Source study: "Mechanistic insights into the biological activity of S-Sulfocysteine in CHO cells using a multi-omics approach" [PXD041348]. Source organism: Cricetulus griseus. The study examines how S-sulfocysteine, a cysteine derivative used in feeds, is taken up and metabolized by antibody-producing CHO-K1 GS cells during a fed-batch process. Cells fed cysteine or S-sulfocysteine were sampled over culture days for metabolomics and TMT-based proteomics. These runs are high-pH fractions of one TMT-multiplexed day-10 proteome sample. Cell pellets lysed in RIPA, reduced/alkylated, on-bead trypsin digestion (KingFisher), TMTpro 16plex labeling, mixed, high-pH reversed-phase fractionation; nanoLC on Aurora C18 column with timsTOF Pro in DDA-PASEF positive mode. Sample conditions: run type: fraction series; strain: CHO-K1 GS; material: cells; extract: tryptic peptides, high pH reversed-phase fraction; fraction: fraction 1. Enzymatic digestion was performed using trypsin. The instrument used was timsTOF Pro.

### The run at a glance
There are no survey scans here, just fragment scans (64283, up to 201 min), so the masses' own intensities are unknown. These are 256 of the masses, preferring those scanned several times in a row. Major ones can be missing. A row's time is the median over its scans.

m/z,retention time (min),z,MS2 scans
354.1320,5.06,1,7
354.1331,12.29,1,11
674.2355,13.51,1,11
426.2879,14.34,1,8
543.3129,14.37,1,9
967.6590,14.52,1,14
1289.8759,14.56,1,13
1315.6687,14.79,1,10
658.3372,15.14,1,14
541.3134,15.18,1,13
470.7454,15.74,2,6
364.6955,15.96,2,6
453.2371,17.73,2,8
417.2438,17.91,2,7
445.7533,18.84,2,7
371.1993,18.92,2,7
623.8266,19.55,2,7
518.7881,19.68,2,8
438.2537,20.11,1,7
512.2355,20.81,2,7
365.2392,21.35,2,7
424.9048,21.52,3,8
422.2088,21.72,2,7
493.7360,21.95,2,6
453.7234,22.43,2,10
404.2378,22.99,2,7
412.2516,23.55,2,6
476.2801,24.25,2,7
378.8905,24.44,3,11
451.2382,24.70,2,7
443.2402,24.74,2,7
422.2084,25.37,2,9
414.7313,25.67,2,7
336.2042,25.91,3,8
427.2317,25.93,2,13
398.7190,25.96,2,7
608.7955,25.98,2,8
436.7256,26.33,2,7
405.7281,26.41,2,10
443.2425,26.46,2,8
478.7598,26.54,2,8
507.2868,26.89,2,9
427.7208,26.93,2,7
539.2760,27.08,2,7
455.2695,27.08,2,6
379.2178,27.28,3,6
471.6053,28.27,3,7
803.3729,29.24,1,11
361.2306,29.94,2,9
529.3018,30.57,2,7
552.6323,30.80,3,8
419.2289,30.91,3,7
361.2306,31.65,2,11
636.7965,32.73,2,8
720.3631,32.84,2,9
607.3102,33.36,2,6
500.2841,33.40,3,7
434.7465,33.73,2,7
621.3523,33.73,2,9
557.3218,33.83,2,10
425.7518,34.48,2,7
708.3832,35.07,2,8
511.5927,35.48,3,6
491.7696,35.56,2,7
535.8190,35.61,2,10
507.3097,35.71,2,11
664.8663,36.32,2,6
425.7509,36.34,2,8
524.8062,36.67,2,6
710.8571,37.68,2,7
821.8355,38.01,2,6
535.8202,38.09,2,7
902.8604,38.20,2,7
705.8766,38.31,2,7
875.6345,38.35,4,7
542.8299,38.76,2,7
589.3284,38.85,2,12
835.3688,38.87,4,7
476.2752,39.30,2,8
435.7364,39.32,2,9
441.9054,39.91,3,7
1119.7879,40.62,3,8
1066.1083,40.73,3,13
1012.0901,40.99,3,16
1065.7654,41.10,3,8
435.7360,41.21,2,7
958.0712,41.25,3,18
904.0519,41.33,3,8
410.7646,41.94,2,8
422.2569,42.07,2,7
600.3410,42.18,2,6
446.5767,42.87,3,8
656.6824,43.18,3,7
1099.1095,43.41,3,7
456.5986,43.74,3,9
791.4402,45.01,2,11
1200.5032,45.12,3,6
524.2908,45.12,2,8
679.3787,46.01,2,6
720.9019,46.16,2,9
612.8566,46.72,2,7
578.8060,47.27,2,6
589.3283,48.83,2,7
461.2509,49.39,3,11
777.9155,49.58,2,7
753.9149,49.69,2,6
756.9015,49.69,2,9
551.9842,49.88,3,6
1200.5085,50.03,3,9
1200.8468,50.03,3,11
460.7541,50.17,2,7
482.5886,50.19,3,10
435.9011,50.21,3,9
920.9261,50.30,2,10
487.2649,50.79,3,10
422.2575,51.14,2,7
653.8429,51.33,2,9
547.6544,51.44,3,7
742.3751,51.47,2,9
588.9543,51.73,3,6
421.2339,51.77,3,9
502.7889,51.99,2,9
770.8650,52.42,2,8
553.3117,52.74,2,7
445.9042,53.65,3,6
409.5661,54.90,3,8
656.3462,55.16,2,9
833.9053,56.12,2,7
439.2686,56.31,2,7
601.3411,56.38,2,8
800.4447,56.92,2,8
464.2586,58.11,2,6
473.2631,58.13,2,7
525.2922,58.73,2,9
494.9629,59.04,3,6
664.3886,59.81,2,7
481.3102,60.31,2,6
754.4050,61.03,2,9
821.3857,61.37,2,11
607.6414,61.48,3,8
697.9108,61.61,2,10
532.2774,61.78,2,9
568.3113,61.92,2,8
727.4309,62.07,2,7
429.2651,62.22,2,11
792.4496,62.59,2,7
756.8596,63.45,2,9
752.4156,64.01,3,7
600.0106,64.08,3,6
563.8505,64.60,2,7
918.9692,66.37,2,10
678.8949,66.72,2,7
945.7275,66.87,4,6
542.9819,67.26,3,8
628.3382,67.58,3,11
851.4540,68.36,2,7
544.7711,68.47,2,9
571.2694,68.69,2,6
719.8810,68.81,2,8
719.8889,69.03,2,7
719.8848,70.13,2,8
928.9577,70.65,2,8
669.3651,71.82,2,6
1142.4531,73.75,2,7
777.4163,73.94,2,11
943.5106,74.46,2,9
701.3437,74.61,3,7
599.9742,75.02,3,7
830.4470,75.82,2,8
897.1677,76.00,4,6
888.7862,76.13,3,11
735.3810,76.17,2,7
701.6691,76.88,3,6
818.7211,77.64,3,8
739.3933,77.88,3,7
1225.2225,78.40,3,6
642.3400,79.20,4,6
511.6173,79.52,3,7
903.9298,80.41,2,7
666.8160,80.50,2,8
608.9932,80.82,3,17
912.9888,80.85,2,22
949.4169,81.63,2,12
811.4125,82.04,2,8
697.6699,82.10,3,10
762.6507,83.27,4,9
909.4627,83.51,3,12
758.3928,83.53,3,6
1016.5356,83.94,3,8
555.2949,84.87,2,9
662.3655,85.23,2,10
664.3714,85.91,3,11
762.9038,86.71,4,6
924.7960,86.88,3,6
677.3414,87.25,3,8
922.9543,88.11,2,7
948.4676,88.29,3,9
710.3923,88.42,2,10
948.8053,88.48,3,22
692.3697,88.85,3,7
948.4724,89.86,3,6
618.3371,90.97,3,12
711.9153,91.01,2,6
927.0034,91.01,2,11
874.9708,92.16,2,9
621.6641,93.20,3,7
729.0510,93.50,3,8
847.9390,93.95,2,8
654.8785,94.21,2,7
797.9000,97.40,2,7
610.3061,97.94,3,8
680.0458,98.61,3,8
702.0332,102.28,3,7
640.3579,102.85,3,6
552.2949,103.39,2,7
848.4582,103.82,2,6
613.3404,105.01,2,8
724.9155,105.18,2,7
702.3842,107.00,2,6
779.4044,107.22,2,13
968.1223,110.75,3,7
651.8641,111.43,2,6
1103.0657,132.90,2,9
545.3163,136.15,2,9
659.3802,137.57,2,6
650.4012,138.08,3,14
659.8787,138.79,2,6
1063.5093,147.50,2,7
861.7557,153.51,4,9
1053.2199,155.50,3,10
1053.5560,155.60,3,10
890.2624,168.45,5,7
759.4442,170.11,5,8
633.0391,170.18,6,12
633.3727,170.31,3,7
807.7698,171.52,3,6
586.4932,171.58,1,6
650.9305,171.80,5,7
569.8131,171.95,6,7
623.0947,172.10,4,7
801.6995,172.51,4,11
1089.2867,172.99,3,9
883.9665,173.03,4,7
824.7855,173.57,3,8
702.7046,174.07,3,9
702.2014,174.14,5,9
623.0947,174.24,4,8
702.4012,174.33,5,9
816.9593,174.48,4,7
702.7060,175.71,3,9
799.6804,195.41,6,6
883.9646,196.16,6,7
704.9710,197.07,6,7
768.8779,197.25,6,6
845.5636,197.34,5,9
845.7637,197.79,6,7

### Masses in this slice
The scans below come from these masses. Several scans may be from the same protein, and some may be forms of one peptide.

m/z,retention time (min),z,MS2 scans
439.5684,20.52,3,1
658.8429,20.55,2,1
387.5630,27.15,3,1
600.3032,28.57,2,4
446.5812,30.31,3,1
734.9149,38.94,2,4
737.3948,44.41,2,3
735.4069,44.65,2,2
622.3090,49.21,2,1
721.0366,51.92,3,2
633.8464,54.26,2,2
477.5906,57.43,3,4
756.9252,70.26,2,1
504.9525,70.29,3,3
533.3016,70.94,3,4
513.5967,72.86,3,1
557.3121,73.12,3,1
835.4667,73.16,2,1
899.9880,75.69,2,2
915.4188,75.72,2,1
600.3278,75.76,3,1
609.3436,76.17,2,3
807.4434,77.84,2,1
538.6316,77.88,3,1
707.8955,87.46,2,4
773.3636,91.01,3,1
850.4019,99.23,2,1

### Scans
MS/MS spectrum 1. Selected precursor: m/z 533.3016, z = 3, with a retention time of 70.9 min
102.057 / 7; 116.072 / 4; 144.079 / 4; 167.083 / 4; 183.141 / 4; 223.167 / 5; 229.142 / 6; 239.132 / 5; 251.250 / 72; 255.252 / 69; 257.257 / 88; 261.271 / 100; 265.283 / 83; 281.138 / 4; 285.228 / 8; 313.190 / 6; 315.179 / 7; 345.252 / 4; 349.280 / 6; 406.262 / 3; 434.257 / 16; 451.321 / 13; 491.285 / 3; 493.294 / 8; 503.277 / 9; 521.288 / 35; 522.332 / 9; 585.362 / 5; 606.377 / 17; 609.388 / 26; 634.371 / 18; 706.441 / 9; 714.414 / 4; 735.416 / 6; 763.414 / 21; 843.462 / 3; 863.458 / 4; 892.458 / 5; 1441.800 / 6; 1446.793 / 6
Identified fragments: y1 +K[+304.2071] = 451.321; y3 +SA = 609.388; y4 +P = 706.441; b1 +[+304.2071]-E = 434.257; b2 +S = 521.288; b3 +I = 634.371; b4 +E = 763.414; b5 +E = 892.458; b2-18 = 503.277; a1 = 406.262; a2 = 493.294; a3 = 606.377; a4 = 735.416
Peptide: [+304.2071]-ESIEEPSAK[+304.2071]
Confidence: 99%
Next best: none
Source protein: U5 small nuclear ribonucleoprotein 200 kDa helicase (Snrnp200, A0A8C2MWE0)

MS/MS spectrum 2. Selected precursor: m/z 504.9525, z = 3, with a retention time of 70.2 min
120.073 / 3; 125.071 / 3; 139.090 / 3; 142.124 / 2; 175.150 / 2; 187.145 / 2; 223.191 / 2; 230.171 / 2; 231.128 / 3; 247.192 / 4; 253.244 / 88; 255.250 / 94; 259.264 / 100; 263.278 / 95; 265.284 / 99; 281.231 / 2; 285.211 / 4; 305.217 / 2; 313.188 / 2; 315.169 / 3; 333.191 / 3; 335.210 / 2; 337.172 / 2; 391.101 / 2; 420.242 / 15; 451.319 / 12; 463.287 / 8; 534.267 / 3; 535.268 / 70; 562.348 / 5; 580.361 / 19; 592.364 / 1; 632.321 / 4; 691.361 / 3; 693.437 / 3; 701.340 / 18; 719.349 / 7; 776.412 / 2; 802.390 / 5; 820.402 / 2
Identified fragments: y1 +K[+304.2071] = 451.319; y2 +E = 580.361; y3 +I = 693.437; b1 +[+304.2071]-D = 420.242; b2 +D = 535.268; b3 +P = 632.321; b4 +S = 719.349; b5 +T = 820.402; y2-18 = 562.348; b4-18 = 701.340; b5-18 = 802.390; a4 = 691.361
Peptide: [+304.2071]-DDPSTIEK[+304.2071]
Confidence: 99%
Next best: none
Source protein: Cell division control protein 42 homolog (Cdc42, G3HIM4)

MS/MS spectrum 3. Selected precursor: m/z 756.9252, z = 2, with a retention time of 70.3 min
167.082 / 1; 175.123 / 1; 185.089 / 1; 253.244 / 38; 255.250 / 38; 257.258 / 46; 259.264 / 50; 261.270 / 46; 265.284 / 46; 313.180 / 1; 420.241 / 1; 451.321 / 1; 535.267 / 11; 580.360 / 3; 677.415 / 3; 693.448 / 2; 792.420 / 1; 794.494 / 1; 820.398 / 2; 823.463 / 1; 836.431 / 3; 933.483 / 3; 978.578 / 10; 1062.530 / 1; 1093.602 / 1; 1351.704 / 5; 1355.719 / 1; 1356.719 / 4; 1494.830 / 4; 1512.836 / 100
Same neutral mass as scan 2, in a different charge state and at about the same time. Recurring here: that scan's b1, b2, b5, y1, y2 and y3.
Identified fragments: y1 +K[+304.2071] = 451.321; y2 +E = 580.360; y3 +I = 693.448; y4 +T = 794.494; y6 +PS = 978.578; y7 +D = 1093.602; b1 +[+304.2071]-D = 420.241; b2 +D = 535.267; b5 +PST = 820.398; b6 +I = 933.483; b7 +E = 1062.530; p = 1512.836
Peptide: [+304.2071]-DDPSTIEK[+304.2071]
Confidence: 90%
Next best: none
Source protein: Cell division control protein 42 homolog (Cdc42, G3HIM4)

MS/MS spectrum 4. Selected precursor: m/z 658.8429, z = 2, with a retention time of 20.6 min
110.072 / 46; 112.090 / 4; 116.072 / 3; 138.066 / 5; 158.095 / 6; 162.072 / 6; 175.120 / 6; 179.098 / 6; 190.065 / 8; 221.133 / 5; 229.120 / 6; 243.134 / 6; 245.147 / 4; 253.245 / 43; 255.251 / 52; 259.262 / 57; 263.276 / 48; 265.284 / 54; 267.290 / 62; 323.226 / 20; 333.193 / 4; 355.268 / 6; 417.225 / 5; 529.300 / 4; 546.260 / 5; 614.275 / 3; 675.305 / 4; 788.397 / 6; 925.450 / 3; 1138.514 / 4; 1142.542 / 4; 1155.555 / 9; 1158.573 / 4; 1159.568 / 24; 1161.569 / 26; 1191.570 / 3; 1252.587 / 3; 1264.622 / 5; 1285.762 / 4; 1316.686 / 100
Identified fragments: y1 +R = 175.120; y3 +NQ = 417.225; y4 +E = 546.260; y5 +E = 675.305; y6 +I = 788.397; y7 +H = 925.450; b2 +[+304.2071]-SH = 529.300; y1-17 = 158.095; p = 1316.686; imm H = 110.072
Peptide: [+304.2071]-SHIEENQR
Confidence: 90%
Next best: none
Source protein: Regulator of microtubule dynamics protein 3 (Rmdn3, A0A8C2MC83)

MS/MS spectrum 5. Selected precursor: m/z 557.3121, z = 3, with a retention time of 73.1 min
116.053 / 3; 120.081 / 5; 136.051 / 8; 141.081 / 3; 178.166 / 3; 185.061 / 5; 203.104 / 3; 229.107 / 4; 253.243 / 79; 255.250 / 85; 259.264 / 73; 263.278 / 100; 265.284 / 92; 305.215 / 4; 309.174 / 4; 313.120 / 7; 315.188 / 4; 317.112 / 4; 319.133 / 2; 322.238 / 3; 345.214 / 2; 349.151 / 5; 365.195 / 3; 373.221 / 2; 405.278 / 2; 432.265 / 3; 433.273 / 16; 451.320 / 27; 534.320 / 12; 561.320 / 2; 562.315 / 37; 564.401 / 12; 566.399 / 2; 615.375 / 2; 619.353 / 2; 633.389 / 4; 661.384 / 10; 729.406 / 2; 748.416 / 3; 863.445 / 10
Identified fragments: y1 +K[+304.2071] = 451.320; y2 +L = 564.401; b1 +[+304.2071]-Q = 433.273; b2 +E = 562.315; b3 +V = 661.384; b4 +S = 748.416; b5 +D = 863.445; a1 = 405.278; a2 = 534.320; a3 = 633.389; int SDN = 317.112; whole tag = 305.215
Peptide: [+304.2071]-QEVSDNELK[+304.2071]
Confidence: 99%
Next best: none
Source protein: Clusterin (Clu, G3HNJ3)

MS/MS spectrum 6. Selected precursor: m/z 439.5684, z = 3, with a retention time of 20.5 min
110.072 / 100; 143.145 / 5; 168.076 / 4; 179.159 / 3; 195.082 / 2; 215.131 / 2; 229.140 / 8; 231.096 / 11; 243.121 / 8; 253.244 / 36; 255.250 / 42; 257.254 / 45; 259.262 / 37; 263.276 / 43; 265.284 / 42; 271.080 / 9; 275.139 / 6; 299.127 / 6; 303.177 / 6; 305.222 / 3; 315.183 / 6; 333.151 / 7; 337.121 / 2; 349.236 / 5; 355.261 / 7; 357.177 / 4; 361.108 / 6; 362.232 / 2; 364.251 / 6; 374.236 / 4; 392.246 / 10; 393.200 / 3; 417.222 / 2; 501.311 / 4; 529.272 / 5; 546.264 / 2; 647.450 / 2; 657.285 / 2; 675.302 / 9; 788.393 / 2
Same neutral mass as scan 4, at another charge and at about the same time. The peaks in common include that scan's y3, y4, y5 and y6.
Identified fragments: y2 +QR = 303.177; y3 +N = 417.222; y4 +E = 546.264; y5 +E = 675.302; y6 +I = 788.393; b1 +[+304.2071]-S = 392.246; y5-18 = 657.285; a1 = 364.251; a2 = 501.311; imm H = 110.072
Peptide: [+304.2071]-SHIEENQR
Confidence: 99%
Next best: none
Source protein: Regulator of microtubule dynamics protein 3 (Rmdn3, A0A8C2MC83)

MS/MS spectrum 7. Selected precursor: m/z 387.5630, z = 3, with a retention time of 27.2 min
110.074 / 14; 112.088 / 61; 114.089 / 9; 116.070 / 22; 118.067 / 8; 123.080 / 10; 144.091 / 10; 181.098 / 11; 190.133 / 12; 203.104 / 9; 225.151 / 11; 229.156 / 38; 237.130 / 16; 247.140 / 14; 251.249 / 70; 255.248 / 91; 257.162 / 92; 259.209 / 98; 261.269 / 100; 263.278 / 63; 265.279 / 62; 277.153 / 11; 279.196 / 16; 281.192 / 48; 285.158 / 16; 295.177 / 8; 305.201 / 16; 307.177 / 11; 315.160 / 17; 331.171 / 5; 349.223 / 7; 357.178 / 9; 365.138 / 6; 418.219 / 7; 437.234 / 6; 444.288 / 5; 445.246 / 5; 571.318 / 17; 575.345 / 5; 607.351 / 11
Identified fragments: none
Peptide: no peptide assigned

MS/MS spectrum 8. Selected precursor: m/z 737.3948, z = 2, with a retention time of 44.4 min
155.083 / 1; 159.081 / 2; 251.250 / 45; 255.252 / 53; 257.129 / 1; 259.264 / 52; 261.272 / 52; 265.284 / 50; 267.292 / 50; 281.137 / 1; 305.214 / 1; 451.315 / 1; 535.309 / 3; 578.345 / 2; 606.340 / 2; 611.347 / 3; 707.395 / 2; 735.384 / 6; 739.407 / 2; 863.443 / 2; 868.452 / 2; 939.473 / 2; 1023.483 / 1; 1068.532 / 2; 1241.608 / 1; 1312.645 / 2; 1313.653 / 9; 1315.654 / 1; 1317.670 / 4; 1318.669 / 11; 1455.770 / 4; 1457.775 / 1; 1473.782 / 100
Identified fragments: y1 +K[+304.2071] = 451.315; y2 +C[+57.0215] = 611.347; y3 +Q = 739.407; y4 +E = 868.452; y6 +EA = 1068.532; b2 +[+304.2071]-TE = 535.309; b3 +A = 606.340; b4 +E = 735.384; b5 +Q = 863.443; b6 +C[+57.0215] = 1023.483; a3 = 578.345; p = 1473.782; whole tag = 305.214
Peptide: [+304.2071]-TEAEQC[+57.0215]K[+304.2071]
Confidence: 90%
Next best: none
Source protein: U5 small nuclear ribonucleoprotein 200 kDa helicase (Snrnp200, A0A8C2MWE0)

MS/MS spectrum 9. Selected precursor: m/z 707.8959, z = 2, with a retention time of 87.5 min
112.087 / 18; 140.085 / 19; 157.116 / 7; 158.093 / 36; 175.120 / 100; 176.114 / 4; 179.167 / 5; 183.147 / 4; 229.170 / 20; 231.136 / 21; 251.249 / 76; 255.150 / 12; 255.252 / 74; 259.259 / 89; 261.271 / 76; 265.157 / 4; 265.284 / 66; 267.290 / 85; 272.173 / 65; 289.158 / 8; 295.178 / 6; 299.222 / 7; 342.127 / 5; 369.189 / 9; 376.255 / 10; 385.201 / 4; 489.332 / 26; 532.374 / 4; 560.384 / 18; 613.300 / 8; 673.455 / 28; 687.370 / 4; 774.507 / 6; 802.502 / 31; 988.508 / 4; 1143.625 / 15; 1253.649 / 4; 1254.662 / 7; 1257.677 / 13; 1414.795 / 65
Identified fragments: y1 +R = 175.120; y2 +P = 272.173; y5 +PED = 613.300; b1 +[+304.2071]-A = 376.255; b2 +I = 489.332; b4 +AL = 673.455; b5 +E = 802.502; b8 +PED = 1143.625; y1-17 = 158.093; y2-17 = 255.150; y3-18 = 369.189; a3 = 532.374; a5 = 774.507; p = 1414.795; imm R-17 = 112.087
Peptide: [+304.2071]-AIALEPEDPR
Confidence: 99%
Next best: none
Source protein: Regulator of microtubule dynamics protein 3 (Rmdn3, A0A8C2MC83)

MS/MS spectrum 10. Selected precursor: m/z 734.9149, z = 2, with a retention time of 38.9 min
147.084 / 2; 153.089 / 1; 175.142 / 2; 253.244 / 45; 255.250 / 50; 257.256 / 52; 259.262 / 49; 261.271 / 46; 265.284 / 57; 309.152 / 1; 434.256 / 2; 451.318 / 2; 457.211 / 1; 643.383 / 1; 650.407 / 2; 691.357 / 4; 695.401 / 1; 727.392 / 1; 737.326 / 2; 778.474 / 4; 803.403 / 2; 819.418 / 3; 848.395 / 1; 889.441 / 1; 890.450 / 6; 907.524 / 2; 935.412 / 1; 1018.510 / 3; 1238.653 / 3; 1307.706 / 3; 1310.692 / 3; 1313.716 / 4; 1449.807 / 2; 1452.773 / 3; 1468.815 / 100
Identified fragments: y1 +K[+304.2071] = 451.318; y3 +AQ = 650.407; y4 +Q = 778.474; y5 +E = 907.524; b1 +[+304.2071]-E = 434.256; b3 +QE = 691.357; b4 +Q = 819.418; b5 +A = 890.450; b6 +Q = 1018.510; p = 1468.815
Peptide: [+304.2071]-EQEQAQK[+304.2071]
Confidence: 90%
Next best: none
Source protein: SCY1-like protein 2 isoform X2 (LOC103160199, A0A9J7J7E3)

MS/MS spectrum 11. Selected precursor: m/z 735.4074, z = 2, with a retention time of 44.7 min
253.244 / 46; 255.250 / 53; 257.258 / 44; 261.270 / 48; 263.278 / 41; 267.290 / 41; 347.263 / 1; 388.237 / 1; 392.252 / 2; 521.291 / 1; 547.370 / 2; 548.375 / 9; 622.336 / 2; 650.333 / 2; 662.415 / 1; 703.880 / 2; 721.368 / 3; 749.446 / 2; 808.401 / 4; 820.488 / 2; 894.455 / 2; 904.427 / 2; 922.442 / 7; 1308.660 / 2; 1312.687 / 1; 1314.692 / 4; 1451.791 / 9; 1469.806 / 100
Identified fragments: y2 +PK[+304.2071] = 548.375; y3 +N = 662.415; y4 +S = 749.446; y5 +A = 820.488; b1 +[+304.2071]-S = 392.252; b2 +E = 521.291; b3 +E = 650.333; b4 +A = 721.368; b5 +S = 808.401; b6 +N = 922.442; b6-18 = 904.427; a3 = 622.336; a6 = 894.455; p = 1469.806
Peptide: [+304.2071]-SEEASNPK[+304.2071]
Confidence: 90%
Next best: none
Source protein: Calpastatin (Cast, A0A9J7FIS5)

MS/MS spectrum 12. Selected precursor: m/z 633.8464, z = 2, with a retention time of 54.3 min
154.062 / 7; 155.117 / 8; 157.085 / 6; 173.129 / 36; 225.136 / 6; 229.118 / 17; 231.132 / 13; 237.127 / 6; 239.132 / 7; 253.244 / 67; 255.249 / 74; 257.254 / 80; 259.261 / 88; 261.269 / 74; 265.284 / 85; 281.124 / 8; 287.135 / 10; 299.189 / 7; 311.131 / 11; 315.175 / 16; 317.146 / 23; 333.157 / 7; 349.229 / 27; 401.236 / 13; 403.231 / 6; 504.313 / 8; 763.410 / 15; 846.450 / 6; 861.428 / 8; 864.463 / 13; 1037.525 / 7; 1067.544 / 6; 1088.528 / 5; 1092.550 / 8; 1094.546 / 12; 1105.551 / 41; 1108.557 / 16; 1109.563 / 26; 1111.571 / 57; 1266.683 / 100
Identified fragments: y3 +VER = 403.231; y7 = 861.428; b4 = 763.410; b5 +T = 864.463; y2-17 = 287.135; b5-18 = 846.450; p = 1266.683
Peptide: [+304.2071]-TVEETVER
Confidence: 90%
Next best: none
Source protein: threonine--tRNA ligase (Tars1, G3HIQ0)

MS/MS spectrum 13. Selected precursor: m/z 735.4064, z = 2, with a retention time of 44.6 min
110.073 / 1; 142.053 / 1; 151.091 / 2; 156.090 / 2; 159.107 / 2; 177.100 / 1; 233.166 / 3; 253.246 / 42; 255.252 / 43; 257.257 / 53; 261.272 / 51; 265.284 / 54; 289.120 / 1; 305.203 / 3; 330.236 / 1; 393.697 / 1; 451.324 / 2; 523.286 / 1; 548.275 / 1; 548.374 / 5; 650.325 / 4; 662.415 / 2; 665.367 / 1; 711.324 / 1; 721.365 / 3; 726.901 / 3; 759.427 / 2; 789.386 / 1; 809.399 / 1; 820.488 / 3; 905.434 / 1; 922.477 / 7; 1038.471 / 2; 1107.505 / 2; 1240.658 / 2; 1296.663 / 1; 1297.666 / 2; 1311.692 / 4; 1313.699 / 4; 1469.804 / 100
The same precursor as scan 11 and at about the same time. The peaks in common include scan 11's b3, b4, y2, y3 and y5.
Identified fragments: y1 +K[+304.2071] = 451.324; y2 +P = 548.374; y3 +N = 662.415; y5 +AS = 820.488; b3 +[+304.2071]-SEE = 650.325; b4 +A = 721.365; b6-17 = 905.434; p-17^2 = 726.901; p = 1469.804
Peptide: [+304.2071]-SEEASNPK[+304.2071]
Confidence: 90%
Next best: none
Source protein: Calpastatin (Cast, A0A9J7FIS5)

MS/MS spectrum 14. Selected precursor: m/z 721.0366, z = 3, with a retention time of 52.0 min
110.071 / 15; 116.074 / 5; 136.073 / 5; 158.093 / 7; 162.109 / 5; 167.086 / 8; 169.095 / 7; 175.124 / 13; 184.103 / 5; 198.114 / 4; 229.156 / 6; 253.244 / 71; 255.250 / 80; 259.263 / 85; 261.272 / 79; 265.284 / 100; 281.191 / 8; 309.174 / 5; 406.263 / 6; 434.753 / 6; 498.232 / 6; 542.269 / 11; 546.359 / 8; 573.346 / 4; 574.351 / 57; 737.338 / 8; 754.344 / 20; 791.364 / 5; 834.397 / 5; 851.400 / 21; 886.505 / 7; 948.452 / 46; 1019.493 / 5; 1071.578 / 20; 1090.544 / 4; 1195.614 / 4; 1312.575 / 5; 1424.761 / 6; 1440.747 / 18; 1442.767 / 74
Identified fragments: y4 = 542.269; y6 +PD = 754.344; y7 +P = 851.400; y8 +P = 948.452; y9 +A = 1019.493; y10 +A = 1090.544; b1 +[+304.2071]-T = 406.263; b3 +PA = 574.351; b6 +PNT = 886.505; b8 +NA = 1071.578; y1-17 = 158.093; y14-17^2 = 737.338; a3 = 546.359; int PNTNA = 498.232; imm H = 110.071
Peptide: [+304.2071]-TPAPNTNAAAPPPDTEHR
Confidence: 99%
Next best: none
Source protein: Calpastatin (Cast, A0A9J7FIS5)

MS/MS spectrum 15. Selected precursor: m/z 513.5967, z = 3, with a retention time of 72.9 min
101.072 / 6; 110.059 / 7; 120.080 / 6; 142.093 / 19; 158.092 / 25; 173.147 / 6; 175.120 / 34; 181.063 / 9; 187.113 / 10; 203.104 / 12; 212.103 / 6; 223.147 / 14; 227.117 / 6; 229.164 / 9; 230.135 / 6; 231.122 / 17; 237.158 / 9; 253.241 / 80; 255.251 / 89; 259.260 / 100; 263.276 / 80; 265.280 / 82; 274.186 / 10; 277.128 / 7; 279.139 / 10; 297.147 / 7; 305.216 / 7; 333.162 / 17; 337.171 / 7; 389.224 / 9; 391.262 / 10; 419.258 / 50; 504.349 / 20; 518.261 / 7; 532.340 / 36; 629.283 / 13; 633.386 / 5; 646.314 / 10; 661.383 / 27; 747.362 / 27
Identified fragments: y1 +R = 175.120; y2 +V = 274.186; y4 +ED = 518.261; y5 +Q = 646.314; y6 +T = 747.362; b1 +[+304.2071]-N = 419.258; b2 +I = 532.340; b3 +E = 661.383; y1-17 = 158.092; y5-17 = 629.283; a1 = 391.262; a2 = 504.349; a3 = 633.386; imm Q = 101.072; whole tag = 305.216
Peptide: [+304.2071]-NIEMTQEDVR
Confidence: 99%
Next best: none
Source protein: U5 small nuclear ribonucleoprotein 200 kDa helicase (Snrnp200, A0A8C2MWE0)

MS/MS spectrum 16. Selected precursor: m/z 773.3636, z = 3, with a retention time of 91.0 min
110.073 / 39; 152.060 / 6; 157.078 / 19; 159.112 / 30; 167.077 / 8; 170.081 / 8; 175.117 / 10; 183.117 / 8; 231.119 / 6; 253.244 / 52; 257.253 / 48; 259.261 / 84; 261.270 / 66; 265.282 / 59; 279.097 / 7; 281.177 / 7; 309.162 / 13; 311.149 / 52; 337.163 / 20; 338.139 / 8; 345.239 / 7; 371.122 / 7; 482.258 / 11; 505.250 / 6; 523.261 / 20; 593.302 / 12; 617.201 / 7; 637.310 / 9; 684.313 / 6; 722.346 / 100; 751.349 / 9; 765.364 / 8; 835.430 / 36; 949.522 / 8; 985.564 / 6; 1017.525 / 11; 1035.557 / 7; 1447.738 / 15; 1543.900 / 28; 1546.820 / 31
Identified fragments: y5 = 523.261; y6 +N = 637.310; y7 +N = 751.349; b2 +[+304.2071]-C[+57.0215]Q = 593.302; b3 +E = 722.346; b4 +I = 835.430; b6 +LS = 1035.557; y3-18 = 337.163; b6-18 = 1017.525; imm H = 110.073
Peptide: [+304.2071]-C[+57.0215]QEILSVDC[+57.0215]SANNPAQAH
Confidence: 90%
Next best: none
Source protein: Clusterin (Clu, G3HNJ3)

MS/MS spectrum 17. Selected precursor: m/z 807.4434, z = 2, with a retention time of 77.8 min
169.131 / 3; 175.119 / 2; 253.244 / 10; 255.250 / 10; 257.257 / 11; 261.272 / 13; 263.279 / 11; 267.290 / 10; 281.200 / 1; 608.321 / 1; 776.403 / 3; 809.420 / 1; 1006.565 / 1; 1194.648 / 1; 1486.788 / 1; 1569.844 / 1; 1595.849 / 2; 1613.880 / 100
Identified fragments: y1 +R = 175.119; y10 = 1006.565; y12 +TS = 1194.648; b3 +[+304.2071]-DTS = 608.321; p = 1613.880
Peptide: [+304.2071]-DTSPAPVAEAVPR
Confidence: 90%
Next best: none
Source protein: Calpastatin (Cast, A0A9J7FIS5)

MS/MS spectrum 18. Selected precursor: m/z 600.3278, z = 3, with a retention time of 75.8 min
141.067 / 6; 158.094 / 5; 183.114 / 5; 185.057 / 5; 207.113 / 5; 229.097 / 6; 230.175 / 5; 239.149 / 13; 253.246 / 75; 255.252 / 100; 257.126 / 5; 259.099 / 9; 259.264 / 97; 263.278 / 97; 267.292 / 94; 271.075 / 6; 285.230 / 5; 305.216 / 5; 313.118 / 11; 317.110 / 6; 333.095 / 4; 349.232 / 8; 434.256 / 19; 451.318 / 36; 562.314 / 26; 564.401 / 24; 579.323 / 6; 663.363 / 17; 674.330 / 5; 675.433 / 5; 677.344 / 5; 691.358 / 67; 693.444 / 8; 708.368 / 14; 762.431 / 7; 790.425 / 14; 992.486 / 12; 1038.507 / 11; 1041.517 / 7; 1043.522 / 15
Compared with scan 5, the neutral mass is about 129.05 Da heavier. Recurring here: scan 5's y1 and y2. Shifted by that mass: scan 5's b1 to 562.314 (b2 here), b2 to 691.358 (b3 here), b3 to 790.425 (b4 here), b5 to 992.486 (b6 here).
Identified fragments: y1 +K[+304.2071] = 451.318; y2 +L = 564.401; y3 +E = 693.444; b1 +[+304.2071]-E = 434.256; b2 +Q = 562.314; b3 +E = 691.358; b4 +V = 790.425; b6 +SD = 992.486; y3-18 = 675.433; b3-17 = 674.330; a3 = 663.363; a4 = 762.431; int SDN = 317.110; whole tag = 305.216
Peptide: [+304.2071]-EQEVSDNELK[+304.2071]
Confidence: 99%
Next best: none
Source protein: Clusterin (Clu, G3HNJ3)

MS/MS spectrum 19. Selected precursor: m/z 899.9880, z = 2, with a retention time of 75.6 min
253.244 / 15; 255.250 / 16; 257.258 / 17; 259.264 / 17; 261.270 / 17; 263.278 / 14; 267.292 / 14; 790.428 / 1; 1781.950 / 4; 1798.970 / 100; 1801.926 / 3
Identified fragments: b4 = 790.428; p = 1798.970
Peptide: [+304.2071]-EQEVSDNELK[+304.2071]
Confidence: 60%
Next best: another sequence or form [40%]
Source protein: Clusterin (Clu, G3HNJ3), if the peptide is right

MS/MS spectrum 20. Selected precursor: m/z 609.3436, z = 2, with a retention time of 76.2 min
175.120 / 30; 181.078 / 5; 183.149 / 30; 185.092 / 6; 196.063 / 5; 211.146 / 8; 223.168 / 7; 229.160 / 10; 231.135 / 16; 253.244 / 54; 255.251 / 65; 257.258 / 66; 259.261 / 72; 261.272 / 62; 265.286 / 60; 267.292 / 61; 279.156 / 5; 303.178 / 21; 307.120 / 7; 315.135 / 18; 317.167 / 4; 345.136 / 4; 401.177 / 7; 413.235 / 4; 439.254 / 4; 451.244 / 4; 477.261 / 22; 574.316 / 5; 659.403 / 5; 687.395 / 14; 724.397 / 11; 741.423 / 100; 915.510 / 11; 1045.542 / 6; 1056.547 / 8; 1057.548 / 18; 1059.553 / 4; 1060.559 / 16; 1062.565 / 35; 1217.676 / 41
Identified fragments: y1 +R = 175.120; y2 +Q = 303.178; y6 = 741.423; b2 +[+304.2071]-GD = 477.261; b3 +P = 574.316; b4 +L = 687.395; b6 +LD = 915.510; y3-17 = 401.177; y6-17 = 724.397; a4 = 659.403; p = 1217.676; int DPLL = 439.254
Peptide: [+304.2071]-GDPLLDQR
Confidence: 99%
Next best: none
Source protein: U5 small nuclear ribonucleoprotein 200 kDa helicase (Snrnp200, A0A8C2MWE0)

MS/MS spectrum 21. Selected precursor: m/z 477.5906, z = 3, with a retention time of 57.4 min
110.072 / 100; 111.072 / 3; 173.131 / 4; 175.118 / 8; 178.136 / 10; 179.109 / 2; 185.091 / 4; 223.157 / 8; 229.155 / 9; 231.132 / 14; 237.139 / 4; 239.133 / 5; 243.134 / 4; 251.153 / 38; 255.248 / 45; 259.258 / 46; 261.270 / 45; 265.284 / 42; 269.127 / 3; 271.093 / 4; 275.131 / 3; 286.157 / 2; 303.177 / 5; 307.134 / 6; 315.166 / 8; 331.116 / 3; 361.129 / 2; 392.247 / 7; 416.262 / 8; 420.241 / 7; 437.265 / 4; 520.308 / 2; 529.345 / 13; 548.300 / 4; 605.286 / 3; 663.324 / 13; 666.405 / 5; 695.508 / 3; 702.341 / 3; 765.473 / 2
Identified fragments: y1 +R = 175.118; y5 = 605.286; y6 +P = 702.341; b1 +[+304.2071]-S = 392.247; imm H = 110.072
Peptide: [+304.2071]-SHSLPDSLDR
Confidence: 90%
Next best: none
Source protein: Regulator of microtubule dynamics protein 3 (Rmdn3, A0A8C2MC83)
Probable second peptide in the scan: [+304.2071]-DQDVHIIQR, charge 3, m/z 476.60; its peaks: y2 = 303.177; y3 = 416.262; y4 = 529.345; b2 = 548.300; b3 = 663.324; y5 = 666.405; y6 = 765.473

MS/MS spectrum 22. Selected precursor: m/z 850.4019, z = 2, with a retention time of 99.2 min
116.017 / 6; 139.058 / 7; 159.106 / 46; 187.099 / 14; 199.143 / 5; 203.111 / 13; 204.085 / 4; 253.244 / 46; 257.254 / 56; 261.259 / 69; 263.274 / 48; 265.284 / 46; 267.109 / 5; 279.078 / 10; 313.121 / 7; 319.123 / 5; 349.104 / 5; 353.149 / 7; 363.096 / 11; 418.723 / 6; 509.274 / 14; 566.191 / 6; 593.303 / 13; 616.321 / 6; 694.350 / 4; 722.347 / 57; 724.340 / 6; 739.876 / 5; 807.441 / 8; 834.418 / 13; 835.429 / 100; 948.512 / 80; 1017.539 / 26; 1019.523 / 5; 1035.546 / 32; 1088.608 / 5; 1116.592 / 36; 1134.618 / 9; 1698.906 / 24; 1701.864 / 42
Compared with scan 16, the neutral mass is about 618.28 Da lighter. Shared peaks include scan 16's b2, b3, b4 and b6.
Identified fragments: y5 = 566.191; b2 +[+304.2071]-C[+57.0215]Q = 593.303; b3 +E = 722.347; b4 +I = 835.429; b5 +L = 948.512; b6 +S = 1035.546; b7 +V = 1134.618; b6-18 = 1017.539; a3 = 694.350; int DC[+57.0215]S = 363.096
Peptide: [+304.2071]-C[+57.0215]QEILSVDC[+57.0215]SAN
Confidence: 99%
Next best: none
Source protein: Clusterin (Clu, G3HNJ3)

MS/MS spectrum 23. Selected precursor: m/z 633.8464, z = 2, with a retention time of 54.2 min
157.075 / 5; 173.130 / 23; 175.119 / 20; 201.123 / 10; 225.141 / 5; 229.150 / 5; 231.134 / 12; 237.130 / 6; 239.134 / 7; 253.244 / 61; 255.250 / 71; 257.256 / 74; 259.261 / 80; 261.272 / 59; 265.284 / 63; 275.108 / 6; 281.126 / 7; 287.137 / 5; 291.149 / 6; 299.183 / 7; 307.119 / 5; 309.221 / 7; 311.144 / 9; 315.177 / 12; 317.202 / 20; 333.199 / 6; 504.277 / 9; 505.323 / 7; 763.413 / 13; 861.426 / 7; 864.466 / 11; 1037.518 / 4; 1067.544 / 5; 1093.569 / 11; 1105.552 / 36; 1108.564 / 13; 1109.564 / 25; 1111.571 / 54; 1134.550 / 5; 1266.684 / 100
The same precursor as scan 12 and at about the same time. The peaks in common include that scan's b4, b5 and y7.
Identified fragments: y1 +R = 175.119; y4 +TVE = 504.277; y7 +VEE = 861.426; b2 +[+304.2071]-TV = 505.323; b4 +EE = 763.413; b5 +T = 864.466; y2-17 = 287.137; p = 1266.684
Peptide: [+304.2071]-TVEETVER
Confidence: 90%
Next best: none
Source protein: threonine--tRNA ligase (Tars1, G3HIQ0)

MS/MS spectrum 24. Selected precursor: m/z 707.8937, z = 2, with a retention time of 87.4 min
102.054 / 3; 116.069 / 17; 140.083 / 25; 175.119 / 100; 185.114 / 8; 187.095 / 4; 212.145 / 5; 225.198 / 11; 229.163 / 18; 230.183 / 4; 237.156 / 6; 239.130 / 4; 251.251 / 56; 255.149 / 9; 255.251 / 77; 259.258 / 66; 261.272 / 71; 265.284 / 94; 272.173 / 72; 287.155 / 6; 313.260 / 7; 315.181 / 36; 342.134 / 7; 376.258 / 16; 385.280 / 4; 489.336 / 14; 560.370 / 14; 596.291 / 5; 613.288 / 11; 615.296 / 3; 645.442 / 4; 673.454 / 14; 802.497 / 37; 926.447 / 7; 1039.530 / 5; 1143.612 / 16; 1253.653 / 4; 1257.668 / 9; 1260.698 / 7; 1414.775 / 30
Same precursor as scan 9 and at about the same time. Recurring here: scan 9's b1, b2, b4, b5, b8, y1, y2 and y5.
Identified fragments: y1 +R = 175.119; y2 +P = 272.173; y5 +PED = 613.288; y8 +ALE = 926.447; y9 +I = 1039.530; b1 +[+304.2071]-A = 376.258; b2 +I = 489.336; b3 +A = 560.370; b4 +L = 673.454; b5 +E = 802.497; b8 +PED = 1143.612; y2-17 = 255.149; p = 1414.775; imm E = 102.054
Peptide: [+304.2071]-AIALEPEDPR
Confidence: 99%
Next best: none
Source protein: Regulator of microtubule dynamics protein 3 (Rmdn3, A0A8C2MC83)

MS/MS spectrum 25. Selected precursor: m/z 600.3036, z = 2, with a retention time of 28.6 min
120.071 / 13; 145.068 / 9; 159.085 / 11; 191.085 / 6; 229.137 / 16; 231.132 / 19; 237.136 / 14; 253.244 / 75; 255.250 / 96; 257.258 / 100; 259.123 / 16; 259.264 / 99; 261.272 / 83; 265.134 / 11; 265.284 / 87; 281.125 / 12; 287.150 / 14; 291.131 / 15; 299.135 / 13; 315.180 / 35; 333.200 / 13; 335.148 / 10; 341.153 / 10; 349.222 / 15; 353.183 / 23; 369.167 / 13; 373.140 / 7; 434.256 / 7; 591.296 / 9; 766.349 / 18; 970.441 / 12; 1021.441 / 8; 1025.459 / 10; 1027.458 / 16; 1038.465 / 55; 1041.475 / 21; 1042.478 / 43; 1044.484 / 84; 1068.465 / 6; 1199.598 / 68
Identified fragments: none
Peptide: unknown

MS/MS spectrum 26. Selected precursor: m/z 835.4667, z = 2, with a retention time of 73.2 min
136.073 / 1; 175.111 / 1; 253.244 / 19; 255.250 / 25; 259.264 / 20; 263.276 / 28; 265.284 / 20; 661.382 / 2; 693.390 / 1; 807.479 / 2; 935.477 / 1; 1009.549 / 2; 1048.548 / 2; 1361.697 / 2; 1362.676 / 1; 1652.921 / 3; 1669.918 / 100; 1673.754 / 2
Identified fragments: y4 = 807.479; y6 +SD = 1009.549; b3 +[+304.2071]-QEV = 661.382; p = 1669.918
Peptide: [+304.2071]-QEVSDNELK[+304.2071]
Confidence: 55%
Next best: another sequence or form [45%]
Source protein: Clusterin (Clu, G3HNJ3), if the peptide is right

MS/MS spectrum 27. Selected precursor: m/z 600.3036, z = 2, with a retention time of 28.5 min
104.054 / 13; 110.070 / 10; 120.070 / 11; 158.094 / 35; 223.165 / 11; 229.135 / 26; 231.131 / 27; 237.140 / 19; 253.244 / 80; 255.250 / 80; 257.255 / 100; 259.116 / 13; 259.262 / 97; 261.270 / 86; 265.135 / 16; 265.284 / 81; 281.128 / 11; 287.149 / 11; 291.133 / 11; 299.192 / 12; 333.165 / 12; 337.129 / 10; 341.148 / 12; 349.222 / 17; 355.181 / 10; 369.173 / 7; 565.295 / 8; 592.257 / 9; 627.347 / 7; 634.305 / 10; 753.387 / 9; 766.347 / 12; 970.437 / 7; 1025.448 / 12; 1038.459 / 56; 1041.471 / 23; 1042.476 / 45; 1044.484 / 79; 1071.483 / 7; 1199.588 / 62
Identified fragments: y7 = 766.347; b2 +[+304.2071]-EM = 565.295; b4 +ST = 753.387; y1-17 = 158.094; imm M = 104.054
Peptide: [+304.2071]-EMSTQGSR
Confidence: 60%
Next best: another sequence or form [40%]
Source protein: Clusterin (Clu, G3HNJ3), if the peptide is right

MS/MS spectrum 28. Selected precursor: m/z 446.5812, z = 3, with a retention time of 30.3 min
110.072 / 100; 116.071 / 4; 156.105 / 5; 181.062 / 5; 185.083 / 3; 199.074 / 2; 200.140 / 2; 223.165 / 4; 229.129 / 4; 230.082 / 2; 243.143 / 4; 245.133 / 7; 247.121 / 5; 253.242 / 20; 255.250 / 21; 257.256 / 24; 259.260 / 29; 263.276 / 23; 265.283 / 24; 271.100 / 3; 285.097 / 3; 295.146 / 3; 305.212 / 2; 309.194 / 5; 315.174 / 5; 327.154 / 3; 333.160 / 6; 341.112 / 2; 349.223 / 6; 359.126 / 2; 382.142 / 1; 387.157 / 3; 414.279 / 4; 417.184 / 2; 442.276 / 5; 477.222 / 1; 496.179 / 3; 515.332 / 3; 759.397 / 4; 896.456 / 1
Identified fragments: y4 = 515.332; y6 +ED = 759.397; y7 +H = 896.456; b1 +[+304.2071]-H = 442.276; a1 = 414.279; int HEDN = 496.179; imm H = 110.072; whole tag = 305.212
Peptide: [+304.2071]-HHEDNLLR
Confidence: 90%
Next best: none
Source protein: U5 small nuclear ribonucleoprotein 200 kDa helicase (Snrnp200, A0A8C2MWE0)

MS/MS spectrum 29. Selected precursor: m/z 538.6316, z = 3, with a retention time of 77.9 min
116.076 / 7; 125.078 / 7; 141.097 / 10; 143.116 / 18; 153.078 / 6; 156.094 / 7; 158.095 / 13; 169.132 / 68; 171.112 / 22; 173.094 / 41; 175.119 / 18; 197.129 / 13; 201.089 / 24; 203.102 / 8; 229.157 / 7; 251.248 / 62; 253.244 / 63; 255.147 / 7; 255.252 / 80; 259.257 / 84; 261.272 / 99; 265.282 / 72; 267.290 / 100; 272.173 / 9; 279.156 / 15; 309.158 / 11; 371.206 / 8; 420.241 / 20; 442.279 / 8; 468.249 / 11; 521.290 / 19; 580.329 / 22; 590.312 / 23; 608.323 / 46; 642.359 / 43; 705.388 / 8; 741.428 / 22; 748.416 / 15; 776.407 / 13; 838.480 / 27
Identified fragments: y1 +R = 175.119; y2 +P = 272.173; y4 +AV = 442.279; y6 +AE = 642.359; y7 +V = 741.428; y8 +P = 838.480; b1 +[+304.2071]-D = 420.241; b2 +T = 521.290; b3 +S = 608.323; b5 +PA = 776.407; y1-17 = 158.095; y2-17 = 255.147; b3-18 = 590.312; a3 = 580.329; a5 = 748.416; int PVAEA = 468.249
Peptide: [+304.2071]-DTSPAPVAEAVPR
Confidence: 99%
Next best: none
Source protein: Calpastatin (Cast, A0A9J7FIS5)

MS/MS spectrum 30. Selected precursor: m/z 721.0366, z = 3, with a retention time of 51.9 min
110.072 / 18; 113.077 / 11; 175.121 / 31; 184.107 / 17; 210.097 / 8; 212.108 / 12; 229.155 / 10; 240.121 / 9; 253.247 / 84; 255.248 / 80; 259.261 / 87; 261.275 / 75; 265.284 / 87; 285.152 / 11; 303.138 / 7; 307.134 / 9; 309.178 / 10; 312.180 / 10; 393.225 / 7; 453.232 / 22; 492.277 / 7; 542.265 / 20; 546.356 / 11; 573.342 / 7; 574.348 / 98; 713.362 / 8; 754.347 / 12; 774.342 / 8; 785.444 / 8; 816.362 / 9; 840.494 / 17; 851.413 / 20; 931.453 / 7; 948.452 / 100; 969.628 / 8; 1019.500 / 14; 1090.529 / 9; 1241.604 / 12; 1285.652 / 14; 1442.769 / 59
Same precursor as scan 14 and at about the same time. The peaks in common include that scan's b3, y4, y6, y7, y8, y9 and y10.
Identified fragments: y1 +R = 175.121; y2 +H = 312.180; y4 +TE = 542.265; y6 +PD = 754.347; y7 +P = 851.413; y8 +P = 948.452; y9 +A = 1019.500; y10 +A = 1090.529; b3 +[+304.2071]-TPA = 574.348; b5 +PN = 785.444; y3-18^2 = 212.108; a3 = 546.356; imm H = 110.072
Peptide: [+304.2071]-TPAPNTNAAAPPPDTEHR
Confidence: 99%
Next best: none
Source protein: Calpastatin (Cast, A0A9J7FIS5)

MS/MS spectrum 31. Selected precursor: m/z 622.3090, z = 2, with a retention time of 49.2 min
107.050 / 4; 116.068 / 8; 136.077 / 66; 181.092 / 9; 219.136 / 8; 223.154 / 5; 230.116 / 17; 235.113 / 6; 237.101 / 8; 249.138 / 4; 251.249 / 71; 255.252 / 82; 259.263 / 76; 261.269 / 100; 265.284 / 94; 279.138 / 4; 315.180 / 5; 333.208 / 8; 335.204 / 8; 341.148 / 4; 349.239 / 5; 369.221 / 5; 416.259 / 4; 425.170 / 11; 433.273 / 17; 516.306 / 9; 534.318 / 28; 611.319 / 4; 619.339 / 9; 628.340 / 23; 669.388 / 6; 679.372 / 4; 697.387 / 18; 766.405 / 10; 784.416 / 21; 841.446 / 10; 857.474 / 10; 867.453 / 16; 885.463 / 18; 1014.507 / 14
Identified fragments: y2 +PN = 230.116; b1 +[+304.2071]-Q = 433.273; b2 +T = 534.318; b3 +Y = 697.387; b4 +S = 784.416; b5 +T = 885.463; b6 +E = 1014.507; y3-18 = 341.148; b2-18 = 516.306; b3-18 = 679.372; b4-18 = 766.405; b5-18 = 867.453; a3 = 669.388; a5 = 857.474; imm Y = 136.077
Peptide: [+304.2071]-QTYSTEPN
Confidence: 99%
Next best: none
Source protein: Large ribosomal subunit protein eL28 (Rpl28, A0A061HU34)

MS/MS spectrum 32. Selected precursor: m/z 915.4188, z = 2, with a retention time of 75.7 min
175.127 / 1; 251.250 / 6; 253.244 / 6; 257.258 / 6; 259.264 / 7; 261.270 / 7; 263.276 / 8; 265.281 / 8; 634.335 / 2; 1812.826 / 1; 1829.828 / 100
Identified fragments: y5 = 634.335; p = 1829.828
Peptide: [+304.2071]-C[+57.0215]GEDDDTVPSQFR
Confidence: 60%
Next best: another sequence or form [40%]
Source protein: Calpastatin (Cast, A0A9J7FIS5), if the peptide is right

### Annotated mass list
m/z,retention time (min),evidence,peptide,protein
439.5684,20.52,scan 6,[+304.2071]-SHIEENQR,Rmdn3
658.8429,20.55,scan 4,[+304.2071]-SHIEENQR,Rmdn3
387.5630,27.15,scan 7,unassigned,-
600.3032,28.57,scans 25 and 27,[+304.2071]-EMSTQGSR (uncertain),"Clu, if the peptide is right"
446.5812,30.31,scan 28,[+304.2071]-HHEDNLLR,Snrnp200
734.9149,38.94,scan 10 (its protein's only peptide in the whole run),[+304.2071]-EQEQAQK[+304.2071],SCY1-like protein 2 isoform X2 (A0A9J7J7E3) (rests on one peptide)
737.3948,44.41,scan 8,[+304.2071]-TEAEQC[+57.0215]K[+304.2071],Snrnp200
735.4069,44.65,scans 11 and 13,[+304.2071]-SEEASNPK[+304.2071],Cast
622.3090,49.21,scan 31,[+304.2071]-QTYSTEPN,Rpl28
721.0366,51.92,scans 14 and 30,[+304.2071]-TPAPNTNAAAPPPDTEHR,Cast
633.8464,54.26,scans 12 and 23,[+304.2071]-TVEETVER,Tars1
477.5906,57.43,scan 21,[+304.2071]-SHSLPDSLDR,Rmdn3
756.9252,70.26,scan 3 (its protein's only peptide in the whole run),[+304.2071]-DDPSTIEK[+304.2071],Cdc42 (rests on one peptide)
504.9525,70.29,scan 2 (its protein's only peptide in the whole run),[+304.2071]-DDPSTIEK[+304.2071],Cdc42 (rests on one peptide)
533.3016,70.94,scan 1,[+304.2071]-ESIEEPSAK[+304.2071],Snrnp200
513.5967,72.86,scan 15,[+304.2071]-NIEMTQEDVR,Snrnp200
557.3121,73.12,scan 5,[+304.2071]-QEVSDNELK[+304.2071],Clu
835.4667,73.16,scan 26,[+304.2071]-QEVSDNELK[+304.2071] (uncertain),"Clu, if the peptide is right"
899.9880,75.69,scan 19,[+304.2071]-EQEVSDNELK[+304.2071] (uncertain),"Clu, if the peptide is right"
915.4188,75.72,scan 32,[+304.2071]-C[+57.0215]GEDDDTVPSQFR (uncertain),"Cast, if the peptide is right"
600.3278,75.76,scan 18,[+304.2071]-EQEVSDNELK[+304.2071],Clu
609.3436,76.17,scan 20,[+304.2071]-GDPLLDQR,Snrnp200
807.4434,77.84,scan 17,[+304.2071]-DTSPAPVAEAVPR,Cast
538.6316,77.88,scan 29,[+304.2071]-DTSPAPVAEAVPR,Cast
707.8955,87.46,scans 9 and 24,[+304.2071]-AIALEPEDPR,Rmdn3
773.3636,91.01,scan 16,[+304.2071]-C[+57.0215]QEILSVDC[+57.0215]SANNPAQAH,Clu
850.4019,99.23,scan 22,[+304.2071]-C[+57.0215]QEILSVDC[+57.0215]SAN,Clu

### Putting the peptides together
- Scans 1, 8, 15, 20 and 28: 5 peptides of U5 small nuclear ribonucleoprotein 200 kDa helicase (Snrnp200, A0A8C2MWE0). These scans cover residues 638-647, 764-770, 945-952, 1050-1058 and 1862-1869 of its 2136 residues.
- Scans 4, 6, 9, 21 and 24: 3 peptides of Regulator of microtubule dynamics protein 3 (Rmdn3, A0A8C2MC83). These scans cover residues 44-53, 128-135 and 356-365 of its 471 residues.
- Scans 5, 16, 18 and 22: 4 peptides of Clusterin (Clu, G3HNJ3). These scans cover residues 22-31 and 303-320 of its 447 residues. Scans 19, 26 and 27 may belong here too.
- Scans 11, 13, 14, 17, 29 and 30: 3 peptides of Calpastatin (Cast, A0A9J7FIS5). These scans cover residues 480-492, 628-645 and 778-785 of its 791 residues. Scan 32 may belong here too.